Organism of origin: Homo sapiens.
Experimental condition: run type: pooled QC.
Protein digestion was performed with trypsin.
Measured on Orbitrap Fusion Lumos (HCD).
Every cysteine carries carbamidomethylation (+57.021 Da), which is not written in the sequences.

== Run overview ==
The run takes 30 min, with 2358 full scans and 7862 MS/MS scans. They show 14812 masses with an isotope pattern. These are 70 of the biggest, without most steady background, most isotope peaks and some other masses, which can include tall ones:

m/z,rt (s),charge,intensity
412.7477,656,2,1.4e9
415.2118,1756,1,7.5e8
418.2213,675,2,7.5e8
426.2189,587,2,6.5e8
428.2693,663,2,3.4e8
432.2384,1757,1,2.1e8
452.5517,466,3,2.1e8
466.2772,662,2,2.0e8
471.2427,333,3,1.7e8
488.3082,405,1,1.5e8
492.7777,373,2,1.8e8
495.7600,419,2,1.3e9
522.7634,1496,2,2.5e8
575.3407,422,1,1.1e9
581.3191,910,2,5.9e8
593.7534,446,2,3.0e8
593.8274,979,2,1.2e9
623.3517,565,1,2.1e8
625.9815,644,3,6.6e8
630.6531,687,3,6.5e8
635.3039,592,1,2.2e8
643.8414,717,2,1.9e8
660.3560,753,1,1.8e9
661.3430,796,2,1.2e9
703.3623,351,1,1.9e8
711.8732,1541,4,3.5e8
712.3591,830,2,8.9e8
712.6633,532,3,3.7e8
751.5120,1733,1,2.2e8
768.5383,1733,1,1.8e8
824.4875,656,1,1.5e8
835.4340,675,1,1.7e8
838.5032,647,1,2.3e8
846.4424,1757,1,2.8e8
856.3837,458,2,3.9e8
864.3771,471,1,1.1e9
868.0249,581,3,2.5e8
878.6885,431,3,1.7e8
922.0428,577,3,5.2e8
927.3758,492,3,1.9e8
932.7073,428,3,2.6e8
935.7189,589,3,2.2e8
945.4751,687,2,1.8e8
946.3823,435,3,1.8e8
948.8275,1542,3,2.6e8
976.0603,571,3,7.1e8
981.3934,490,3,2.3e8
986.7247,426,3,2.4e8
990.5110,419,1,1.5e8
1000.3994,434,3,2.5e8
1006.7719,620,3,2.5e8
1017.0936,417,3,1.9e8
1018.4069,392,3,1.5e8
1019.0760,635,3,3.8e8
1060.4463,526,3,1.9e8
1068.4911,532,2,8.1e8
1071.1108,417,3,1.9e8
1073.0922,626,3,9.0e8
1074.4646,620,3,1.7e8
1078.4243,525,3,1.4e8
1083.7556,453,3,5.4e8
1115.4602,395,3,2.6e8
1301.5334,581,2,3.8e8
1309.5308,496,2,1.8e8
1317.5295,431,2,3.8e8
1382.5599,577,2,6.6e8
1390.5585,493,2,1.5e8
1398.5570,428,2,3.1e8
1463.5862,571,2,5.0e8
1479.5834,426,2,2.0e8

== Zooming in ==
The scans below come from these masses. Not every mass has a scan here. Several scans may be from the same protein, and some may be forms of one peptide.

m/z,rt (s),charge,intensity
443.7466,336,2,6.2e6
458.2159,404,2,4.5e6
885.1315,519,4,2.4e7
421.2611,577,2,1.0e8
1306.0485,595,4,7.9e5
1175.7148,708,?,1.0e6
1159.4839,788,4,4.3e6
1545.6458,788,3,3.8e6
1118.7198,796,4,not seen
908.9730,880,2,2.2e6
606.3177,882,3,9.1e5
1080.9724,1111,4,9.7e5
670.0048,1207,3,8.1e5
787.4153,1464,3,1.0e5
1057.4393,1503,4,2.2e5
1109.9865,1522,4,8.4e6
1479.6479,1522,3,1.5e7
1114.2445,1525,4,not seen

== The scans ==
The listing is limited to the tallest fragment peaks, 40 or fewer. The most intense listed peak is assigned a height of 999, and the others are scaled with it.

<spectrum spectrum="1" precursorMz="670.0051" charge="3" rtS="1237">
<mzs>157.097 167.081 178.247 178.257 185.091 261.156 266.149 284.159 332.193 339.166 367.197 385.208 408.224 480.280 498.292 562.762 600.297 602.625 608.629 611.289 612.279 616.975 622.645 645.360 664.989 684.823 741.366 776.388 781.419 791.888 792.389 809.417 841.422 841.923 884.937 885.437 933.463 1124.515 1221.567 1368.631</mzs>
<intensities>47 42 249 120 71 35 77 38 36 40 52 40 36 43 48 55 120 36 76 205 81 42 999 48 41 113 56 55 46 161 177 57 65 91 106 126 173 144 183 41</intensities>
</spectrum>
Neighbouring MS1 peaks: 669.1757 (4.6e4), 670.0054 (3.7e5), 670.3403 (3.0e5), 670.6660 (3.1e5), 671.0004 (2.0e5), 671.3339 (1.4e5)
Likeliest peptide: AAPSVTLFPPSSEELQANK, carrying a sodium ion in place of a proton (+21.982 Da) at an undetermined site (confidence 0.90)
Fragment ions: {"y2": 261.156, "y3": 332.193, "y10": 1124.515, "y10 2+": 562.762, "y11": 1221.567, "y11 2+": 611.289, "y12": 1368.631, "y12 2+": 684.823, "y13 2+": 741.366, "y14 2+": 791.888, "y15 2+": 841.422, "y16 2+": 884.937, "y17 2+": 933.463, "y17 3+": 622.645, "b5-H2O": 408.224, "internal PSV-H2O": 266.149, "internal PSV": 284.159, "internal PSVT": 385.208, "internal PSVTL": 498.292, "internal PSVTLF": 645.360, "y14 2+ isotope": 792.389, "y15 2+ isotope": 841.923, "y16 2+ isotope": 885.437}

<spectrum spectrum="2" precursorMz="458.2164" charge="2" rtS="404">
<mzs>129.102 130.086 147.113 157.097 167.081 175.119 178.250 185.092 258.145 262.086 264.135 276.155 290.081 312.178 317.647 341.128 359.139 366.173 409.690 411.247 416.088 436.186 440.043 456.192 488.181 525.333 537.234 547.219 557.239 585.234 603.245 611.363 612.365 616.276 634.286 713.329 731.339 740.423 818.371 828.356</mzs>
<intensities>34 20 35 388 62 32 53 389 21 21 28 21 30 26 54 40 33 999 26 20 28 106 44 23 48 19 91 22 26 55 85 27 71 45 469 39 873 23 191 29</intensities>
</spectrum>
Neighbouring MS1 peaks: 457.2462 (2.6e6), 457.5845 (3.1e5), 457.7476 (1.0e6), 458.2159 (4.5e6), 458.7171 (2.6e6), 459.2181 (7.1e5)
Likeliest peptide: PSPPTCEK (confidence 0.99)
Fragment ions: {"y1": 147.113, "y2": 276.155, "y3": 436.186, "y4": 537.234, "y5": 634.286, "y5 2+": 317.647, "y6": 731.339, "y6 2+": 366.173, "y7": 818.371, "y7 2+": 409.690, "b2": 185.092, "y1-H2O": 129.102, "y1-NH3": 130.086, "y2-H2O": 258.145, "y5-H2O": 616.276, "y6-H2O": 713.329, "b2-H2O": 167.081, "b3-H2O": 264.135, "a2": 157.097, "internal TC": 262.086, "internal CE": 290.081, "internal PTC-H2O": 341.128, "internal PTC": 359.139, "internal PPTC": 456.192, "internal PTCE": 488.181, "internal PPTCE": 585.234}

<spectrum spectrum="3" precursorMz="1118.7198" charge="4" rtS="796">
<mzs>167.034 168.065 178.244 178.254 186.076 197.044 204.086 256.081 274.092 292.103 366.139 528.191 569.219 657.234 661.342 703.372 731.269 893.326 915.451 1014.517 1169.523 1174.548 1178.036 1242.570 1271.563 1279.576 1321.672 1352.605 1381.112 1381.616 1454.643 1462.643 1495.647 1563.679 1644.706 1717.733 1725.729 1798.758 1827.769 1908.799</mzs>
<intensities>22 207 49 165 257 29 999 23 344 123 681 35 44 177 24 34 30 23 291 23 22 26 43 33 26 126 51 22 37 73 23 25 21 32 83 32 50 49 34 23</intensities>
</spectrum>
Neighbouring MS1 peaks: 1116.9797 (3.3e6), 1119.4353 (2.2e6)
Likeliest peptide: GLTFQQNASSM(+15.99)CVPDQDTAIR, glycosylated (about 2117 Da of glycan, composition uncertain) (confidence 0.90)
Fragment ions: {"y6": 703.372, "y8": 915.451, "y9": 1014.517, "y10": 1174.548, "y13": 1495.647, "oxonium HexNAc-2H2O": 168.065, "oxonium HexNAc-H2O": 186.076, "oxonium HexNAc": 204.086, "oxonium NeuAc-H2O": 274.092, "oxonium NeuAc": 292.103, "oxonium HexHexNAc": 366.139, "oxonium Hex2HexNAc": 528.191, "oxonium HexHexNAcNeuAc": 657.234, "Y0 2+": 1178.036, "Y1 2+": 1279.576, "Y2 2+": 1381.112, "Y2 2+ isotope": 1381.616}

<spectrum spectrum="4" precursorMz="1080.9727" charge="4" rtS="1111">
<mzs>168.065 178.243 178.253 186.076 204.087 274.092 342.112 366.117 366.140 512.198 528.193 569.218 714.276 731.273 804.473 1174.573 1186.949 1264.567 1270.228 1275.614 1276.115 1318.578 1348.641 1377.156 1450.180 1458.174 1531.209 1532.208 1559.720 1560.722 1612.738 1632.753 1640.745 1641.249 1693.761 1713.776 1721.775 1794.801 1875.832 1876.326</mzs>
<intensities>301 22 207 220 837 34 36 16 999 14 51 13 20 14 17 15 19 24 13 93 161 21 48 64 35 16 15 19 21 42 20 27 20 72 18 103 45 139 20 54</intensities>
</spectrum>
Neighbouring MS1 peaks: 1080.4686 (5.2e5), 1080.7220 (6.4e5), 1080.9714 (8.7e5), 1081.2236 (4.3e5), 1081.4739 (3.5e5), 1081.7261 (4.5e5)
Likeliest peptide: unidentified

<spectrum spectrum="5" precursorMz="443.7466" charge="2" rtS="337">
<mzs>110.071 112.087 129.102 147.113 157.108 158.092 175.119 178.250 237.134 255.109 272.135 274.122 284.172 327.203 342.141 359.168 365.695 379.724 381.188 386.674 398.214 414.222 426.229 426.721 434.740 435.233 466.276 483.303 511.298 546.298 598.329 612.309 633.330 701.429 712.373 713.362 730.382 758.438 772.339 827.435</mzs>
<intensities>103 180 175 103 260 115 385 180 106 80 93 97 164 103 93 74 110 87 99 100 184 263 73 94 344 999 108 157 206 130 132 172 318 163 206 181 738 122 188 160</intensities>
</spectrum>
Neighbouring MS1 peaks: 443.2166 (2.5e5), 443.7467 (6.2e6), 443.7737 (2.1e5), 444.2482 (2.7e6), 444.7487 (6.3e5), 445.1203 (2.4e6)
Likeliest peptide: unassigned

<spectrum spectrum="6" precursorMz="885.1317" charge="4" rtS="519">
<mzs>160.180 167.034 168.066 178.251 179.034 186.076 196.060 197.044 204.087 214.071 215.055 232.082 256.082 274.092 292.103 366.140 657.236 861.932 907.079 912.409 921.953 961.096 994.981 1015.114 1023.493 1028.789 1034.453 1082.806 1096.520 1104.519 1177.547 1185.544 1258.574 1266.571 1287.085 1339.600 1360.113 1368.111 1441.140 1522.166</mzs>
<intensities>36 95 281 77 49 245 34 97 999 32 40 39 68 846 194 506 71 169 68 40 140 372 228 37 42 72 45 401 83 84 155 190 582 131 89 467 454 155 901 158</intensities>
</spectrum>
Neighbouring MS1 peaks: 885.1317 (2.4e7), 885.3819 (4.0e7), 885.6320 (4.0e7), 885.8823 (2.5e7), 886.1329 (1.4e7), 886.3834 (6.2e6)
Likeliest peptide: unidentified

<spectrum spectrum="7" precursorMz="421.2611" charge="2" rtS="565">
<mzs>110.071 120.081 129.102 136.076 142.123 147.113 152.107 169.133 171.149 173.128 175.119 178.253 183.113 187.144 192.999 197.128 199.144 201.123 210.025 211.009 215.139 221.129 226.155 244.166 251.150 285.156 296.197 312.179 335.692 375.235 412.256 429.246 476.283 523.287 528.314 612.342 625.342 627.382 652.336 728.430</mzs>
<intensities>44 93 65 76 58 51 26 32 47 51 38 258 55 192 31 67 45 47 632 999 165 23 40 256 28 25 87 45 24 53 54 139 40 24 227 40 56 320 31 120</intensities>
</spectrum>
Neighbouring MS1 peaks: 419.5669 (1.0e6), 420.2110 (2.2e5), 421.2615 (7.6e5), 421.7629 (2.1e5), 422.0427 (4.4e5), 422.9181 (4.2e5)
Likeliest peptide: VTVLGQPK (confidence 0.45)
Fragment ions: {"y1": 147.113, "y2": 244.166, "y4": 429.246, "b2": 201.123, "y1-H2O": 129.102, "y2-H2O": 226.155, "b2-H2O": 183.113, "a2": 173.128, "prec-H2O 2+": 412.256}

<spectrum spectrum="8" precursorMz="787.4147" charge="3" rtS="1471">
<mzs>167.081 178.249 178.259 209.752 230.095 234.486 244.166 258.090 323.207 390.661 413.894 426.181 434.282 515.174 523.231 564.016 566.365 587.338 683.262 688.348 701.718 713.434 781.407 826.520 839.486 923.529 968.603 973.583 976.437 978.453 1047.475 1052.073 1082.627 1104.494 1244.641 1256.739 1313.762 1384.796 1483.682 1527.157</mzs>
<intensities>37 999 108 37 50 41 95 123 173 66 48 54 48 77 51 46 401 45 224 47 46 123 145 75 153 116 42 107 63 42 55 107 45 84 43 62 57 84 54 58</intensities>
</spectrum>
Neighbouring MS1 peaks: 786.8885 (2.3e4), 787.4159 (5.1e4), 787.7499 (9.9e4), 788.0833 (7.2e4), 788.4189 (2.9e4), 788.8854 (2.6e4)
Likeliest peptide: CPPCPAPPVAGPSVFLFPPKPK (confidence 0.99)
Fragment ions: {"y2": 244.166, "y5": 566.365, "y6": 713.434, "y7": 826.520, "y8": 973.583, "y11": 1256.739, "y12": 1313.762, "y13": 1384.796, "y16 2+": 839.486, "y18 2+": 923.529, "y20 2+": 1052.073, "y20 3+": 701.718, "b2": 258.090, "b4": 515.174, "b6": 683.262, "b9": 976.437, "b10": 1047.475, "b11": 1104.494, "a2": 230.095, "prec-H2O 3+": 781.407, "internal PPK": 323.207, "internal PCPA": 426.181, "internal PPCPA": 523.231}

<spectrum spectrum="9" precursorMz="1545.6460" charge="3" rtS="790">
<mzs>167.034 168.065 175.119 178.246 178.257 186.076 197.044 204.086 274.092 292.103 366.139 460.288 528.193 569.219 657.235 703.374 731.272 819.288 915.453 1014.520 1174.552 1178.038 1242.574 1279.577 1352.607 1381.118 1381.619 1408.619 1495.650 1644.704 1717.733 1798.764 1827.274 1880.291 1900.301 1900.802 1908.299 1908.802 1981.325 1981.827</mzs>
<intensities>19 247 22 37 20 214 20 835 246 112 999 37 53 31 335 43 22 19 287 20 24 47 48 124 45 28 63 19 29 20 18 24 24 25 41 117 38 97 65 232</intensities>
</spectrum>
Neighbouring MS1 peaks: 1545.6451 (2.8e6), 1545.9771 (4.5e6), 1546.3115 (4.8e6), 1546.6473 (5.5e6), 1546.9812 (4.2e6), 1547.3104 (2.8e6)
Likeliest peptide: GLTFQQNASSM(+15.99)CVPDQDTAIR with an N-glycan of about 2280 Da, composition not settled (confidence 0.90)
Fragment ions: {"y1": 175.119, "y4": 460.288, "y6": 703.374, "y8": 915.453, "y9": 1014.520, "y10": 1174.552, "y12": 1408.619, "y13": 1495.650, "oxonium HexNAc-2H2O": 168.065, "oxonium HexNAc-H2O": 186.076, "oxonium HexNAc": 204.086, "oxonium HexHexNAc": 366.139, "oxonium Hex2HexNAc": 528.193, "Y0 2+": 1178.038, "Y1 2+": 1279.577, "Y1+Fuc 2+": 1352.607, "Y2 2+": 1381.118, "Y2 2+ isotope": 1381.619}

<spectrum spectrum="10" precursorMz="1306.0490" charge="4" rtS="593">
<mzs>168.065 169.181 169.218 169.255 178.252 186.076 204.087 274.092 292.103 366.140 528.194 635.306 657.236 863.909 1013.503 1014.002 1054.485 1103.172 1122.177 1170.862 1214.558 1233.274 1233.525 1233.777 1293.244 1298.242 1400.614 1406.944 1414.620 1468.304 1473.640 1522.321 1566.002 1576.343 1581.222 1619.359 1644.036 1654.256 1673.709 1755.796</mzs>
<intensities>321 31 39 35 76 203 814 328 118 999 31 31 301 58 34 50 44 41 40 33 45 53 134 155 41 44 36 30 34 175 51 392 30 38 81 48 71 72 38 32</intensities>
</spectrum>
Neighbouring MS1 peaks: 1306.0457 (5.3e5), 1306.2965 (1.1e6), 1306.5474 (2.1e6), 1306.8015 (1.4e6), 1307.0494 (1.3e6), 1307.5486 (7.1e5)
Likeliest peptide: none found

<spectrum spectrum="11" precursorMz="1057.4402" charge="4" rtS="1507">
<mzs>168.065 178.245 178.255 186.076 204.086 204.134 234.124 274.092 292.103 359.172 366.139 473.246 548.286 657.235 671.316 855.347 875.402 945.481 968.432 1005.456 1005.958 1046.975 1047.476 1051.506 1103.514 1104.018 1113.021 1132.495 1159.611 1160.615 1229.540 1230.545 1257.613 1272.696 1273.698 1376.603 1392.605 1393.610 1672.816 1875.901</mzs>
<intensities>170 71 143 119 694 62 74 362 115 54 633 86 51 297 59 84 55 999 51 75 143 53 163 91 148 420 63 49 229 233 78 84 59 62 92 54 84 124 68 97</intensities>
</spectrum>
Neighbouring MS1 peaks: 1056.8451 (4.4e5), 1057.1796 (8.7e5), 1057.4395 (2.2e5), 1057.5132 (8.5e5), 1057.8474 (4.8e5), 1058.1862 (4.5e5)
Likeliest peptide: no peptide assigned

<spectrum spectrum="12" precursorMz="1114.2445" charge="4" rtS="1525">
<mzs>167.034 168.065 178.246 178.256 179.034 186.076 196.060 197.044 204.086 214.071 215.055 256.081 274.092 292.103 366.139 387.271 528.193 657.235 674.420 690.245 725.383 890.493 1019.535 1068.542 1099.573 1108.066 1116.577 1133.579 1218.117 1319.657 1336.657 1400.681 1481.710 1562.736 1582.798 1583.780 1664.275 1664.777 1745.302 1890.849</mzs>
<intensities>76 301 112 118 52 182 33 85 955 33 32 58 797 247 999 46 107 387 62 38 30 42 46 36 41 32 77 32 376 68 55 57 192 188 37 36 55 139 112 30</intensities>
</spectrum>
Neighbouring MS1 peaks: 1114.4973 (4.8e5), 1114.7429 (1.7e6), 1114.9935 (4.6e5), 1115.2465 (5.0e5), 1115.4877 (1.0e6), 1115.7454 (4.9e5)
Likeliest peptide: LDAPTNLQFVNETDSTVLVR plus an N-glycan near 2222 Da; its composition is open (confidence 0.90)
Fragment ions: {"y3": 387.271, "y6": 674.420, "y8": 890.493, "y9": 1019.535, "y10": 1133.579, "b7": 725.383, "b10": 1099.573, "oxonium HexNAc-2H2O": 168.065, "oxonium HexNAc-H2O": 186.076, "oxonium HexNAc": 204.086, "oxonium NeuAc-H2O": 274.092, "oxonium NeuAc": 292.103, "oxonium HexHexNAc": 366.139, "oxonium Hex2HexNAc": 528.193, "oxonium HexHexNAcNeuAc": 657.235, "Y0 2+": 1116.577, "Y1 2+": 1218.117, "Y2 2+": 1319.657, "Y3 2+": 1400.681, "Y4 2+": 1481.710, "Y5 2+": 1562.736}

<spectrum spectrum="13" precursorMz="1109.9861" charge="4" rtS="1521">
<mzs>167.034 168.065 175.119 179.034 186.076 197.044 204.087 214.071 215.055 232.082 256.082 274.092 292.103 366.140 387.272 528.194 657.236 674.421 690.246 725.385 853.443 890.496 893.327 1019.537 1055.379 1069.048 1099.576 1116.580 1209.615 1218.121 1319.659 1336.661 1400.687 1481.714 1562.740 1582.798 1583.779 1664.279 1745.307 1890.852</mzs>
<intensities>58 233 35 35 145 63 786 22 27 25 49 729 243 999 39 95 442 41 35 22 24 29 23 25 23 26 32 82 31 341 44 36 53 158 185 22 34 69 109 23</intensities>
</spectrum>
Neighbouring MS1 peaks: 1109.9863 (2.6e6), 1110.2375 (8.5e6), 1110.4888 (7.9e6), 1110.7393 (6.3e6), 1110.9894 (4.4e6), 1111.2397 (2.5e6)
Likeliest peptide: LDAPTNLQFVN(+2204.77)ETDSTVLVR (confidence 0.90)
Fragment ions: {"y1": 175.119, "y3": 387.272, "y6": 674.421, "y8": 890.496, "y9": 1019.537, "b7": 725.385, "b8": 853.443, "b10": 1099.576, "oxonium HexNAc-2H2O": 168.065, "oxonium HexNAc-H2O": 186.076, "oxonium HexNAc": 204.087, "oxonium NeuAc-H2O": 274.092, "oxonium NeuAc": 292.103, "oxonium HexHexNAc": 366.140, "oxonium Hex2HexNAc": 528.194, "oxonium HexHexNAcNeuAc": 657.236, "Y0 2+": 1116.580, "Y1 2+": 1218.121, "Y2 2+": 1319.659, "Y3 2+": 1400.687, "Y4 2+": 1481.714, "Y5 2+": 1562.740}

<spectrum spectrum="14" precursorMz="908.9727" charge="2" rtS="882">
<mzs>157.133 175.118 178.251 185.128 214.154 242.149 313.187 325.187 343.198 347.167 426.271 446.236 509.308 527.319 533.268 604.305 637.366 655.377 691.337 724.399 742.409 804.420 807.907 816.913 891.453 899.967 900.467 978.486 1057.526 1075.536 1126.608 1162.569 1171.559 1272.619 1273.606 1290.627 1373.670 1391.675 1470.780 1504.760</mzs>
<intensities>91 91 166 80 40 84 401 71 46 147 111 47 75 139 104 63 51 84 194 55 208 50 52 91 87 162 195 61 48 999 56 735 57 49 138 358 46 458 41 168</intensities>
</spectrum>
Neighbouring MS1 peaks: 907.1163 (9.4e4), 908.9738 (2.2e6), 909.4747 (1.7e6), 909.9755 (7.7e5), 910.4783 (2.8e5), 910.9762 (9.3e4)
Likeliest peptide: AIQLTQSPSSLSASVGDR (confidence 0.99)
Fragment ions: {"y1": 175.118, "y3": 347.167, "y4": 446.236, "y5": 533.268, "y6": 604.305, "y7": 691.337, "y8": 804.420, "y9": 891.453, "y10": 978.486, "y11": 1075.536, "y12": 1162.569, "y13": 1290.627, "y14": 1391.675, "y15": 1504.760, "y16 2+": 816.913, "b2": 185.128, "b3": 313.187, "b4": 426.271, "b5": 527.319, "b6": 655.377, "b7": 742.409, "b11": 1126.608, "b15": 1470.780, "y11-H2O": 1057.526, "y13-H2O": 1272.619, "y13-NH3": 1273.606, "y14-H2O": 1373.670, "y16-H2O 2+": 807.907, "b5-H2O": 509.308, "b6-H2O": 637.366, "b7-H2O": 724.399, "a2": 157.133, "prec-H2O 2+": 899.967, "prec-NH3 2+": 900.467, "internal IQ-CO": 214.154, "internal IQ": 242.149, "internal QLT-H2O": 325.187, "internal QLT": 343.198}

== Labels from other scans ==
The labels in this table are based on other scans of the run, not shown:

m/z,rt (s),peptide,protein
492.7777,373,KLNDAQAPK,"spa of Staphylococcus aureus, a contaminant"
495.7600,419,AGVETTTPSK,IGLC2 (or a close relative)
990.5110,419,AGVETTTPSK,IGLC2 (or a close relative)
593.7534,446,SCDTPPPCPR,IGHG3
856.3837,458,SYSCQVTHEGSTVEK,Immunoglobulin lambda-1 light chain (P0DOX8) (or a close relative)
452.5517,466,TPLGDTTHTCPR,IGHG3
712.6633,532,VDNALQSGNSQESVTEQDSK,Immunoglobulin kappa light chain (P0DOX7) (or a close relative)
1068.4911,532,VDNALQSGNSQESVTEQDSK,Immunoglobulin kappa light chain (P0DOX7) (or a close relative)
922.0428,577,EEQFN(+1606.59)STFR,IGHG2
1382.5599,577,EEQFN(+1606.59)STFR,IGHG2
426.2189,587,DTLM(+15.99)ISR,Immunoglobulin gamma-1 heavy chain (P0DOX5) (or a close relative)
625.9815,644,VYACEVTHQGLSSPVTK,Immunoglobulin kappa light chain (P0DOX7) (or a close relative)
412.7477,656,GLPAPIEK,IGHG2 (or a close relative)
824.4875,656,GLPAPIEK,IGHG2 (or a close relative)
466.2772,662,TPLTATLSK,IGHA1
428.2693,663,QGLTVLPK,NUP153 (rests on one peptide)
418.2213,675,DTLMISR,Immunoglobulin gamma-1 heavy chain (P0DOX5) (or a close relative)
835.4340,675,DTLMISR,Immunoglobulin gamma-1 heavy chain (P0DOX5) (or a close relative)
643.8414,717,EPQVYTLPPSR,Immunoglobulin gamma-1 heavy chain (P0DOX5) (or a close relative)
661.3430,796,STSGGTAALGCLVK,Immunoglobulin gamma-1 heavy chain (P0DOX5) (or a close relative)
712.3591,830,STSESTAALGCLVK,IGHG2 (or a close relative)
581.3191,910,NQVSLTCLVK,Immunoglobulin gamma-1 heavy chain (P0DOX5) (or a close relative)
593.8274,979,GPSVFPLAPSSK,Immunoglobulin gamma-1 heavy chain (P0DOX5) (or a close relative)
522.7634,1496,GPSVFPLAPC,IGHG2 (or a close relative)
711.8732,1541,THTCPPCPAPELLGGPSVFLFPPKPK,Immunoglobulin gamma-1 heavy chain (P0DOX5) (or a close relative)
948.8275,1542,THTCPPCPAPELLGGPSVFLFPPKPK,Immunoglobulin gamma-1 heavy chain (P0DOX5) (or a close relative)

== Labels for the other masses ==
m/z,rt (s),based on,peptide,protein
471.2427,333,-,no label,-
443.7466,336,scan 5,no label,-
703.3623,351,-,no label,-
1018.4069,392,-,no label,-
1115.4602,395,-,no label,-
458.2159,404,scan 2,PSPPTCEK,C4BPA
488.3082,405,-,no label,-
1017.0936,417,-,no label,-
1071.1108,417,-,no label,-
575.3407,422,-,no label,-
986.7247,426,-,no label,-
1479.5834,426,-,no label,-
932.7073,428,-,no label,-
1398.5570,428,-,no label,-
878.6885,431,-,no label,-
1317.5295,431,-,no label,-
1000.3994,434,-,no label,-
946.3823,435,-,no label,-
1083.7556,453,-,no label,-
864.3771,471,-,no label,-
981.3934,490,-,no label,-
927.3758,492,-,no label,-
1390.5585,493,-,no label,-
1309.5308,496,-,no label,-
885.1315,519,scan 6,no label,-
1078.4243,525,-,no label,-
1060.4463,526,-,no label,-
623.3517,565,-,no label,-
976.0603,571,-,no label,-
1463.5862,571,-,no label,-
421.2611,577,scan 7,VTVLGQPK (only a guess),"Immunoglobulin lambda-1 light chain (P0DOX8) (or a close relative), if the peptide is right"
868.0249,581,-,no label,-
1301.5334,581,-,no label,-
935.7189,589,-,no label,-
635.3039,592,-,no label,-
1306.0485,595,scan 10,no label,-
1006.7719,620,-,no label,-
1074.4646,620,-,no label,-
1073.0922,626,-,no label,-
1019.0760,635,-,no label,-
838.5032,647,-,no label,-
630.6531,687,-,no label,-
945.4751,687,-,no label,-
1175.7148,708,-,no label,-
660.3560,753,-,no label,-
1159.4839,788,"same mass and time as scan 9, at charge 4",GLTFQQNASSM(+15.99)CVPDQDTAIR carrying about 2280 Da of N-glycan of unsettled composition,IGHM (or a close relative)
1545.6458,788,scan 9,GLTFQQNASSM(+15.99)CVPDQDTAIR plus an N-glycan near 2280 Da; its composition is open,IGHM (or a close relative)
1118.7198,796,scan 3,GLTFQQNASSM(+15.99)CVPDQDTAIR plus an N-glycan near 2117 Da; its composition is open,IGHM (or a close relative)
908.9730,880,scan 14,AIQLTQSPSSLSASVGDR,IGKV1D-13
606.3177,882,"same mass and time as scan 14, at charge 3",AIQLTQSPSSLSASVGDR,IGKV1D-13
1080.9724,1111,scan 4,no label,-
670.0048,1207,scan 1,"AAPSVTLFPPSSEELQANK plus a sodium ion in place of a proton (+21.982 Da), site not determined",IGLC2 (or a close relative)
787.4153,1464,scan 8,CPPCPAPPVAGPSVFLFPPKPK,IGHG2
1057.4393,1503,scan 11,no label,-
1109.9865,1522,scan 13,LDAPTNLQFVN(+2204.77)ETDSTVLVR,FN1
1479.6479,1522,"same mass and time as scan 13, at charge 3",LDAPTNLQFVN(+2204.77)ETDSTVLVR,FN1
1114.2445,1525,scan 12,"LDAPTNLQFVNETDSTVLVR with an N-glycan of about 2222 Da, composition not settled",FN1
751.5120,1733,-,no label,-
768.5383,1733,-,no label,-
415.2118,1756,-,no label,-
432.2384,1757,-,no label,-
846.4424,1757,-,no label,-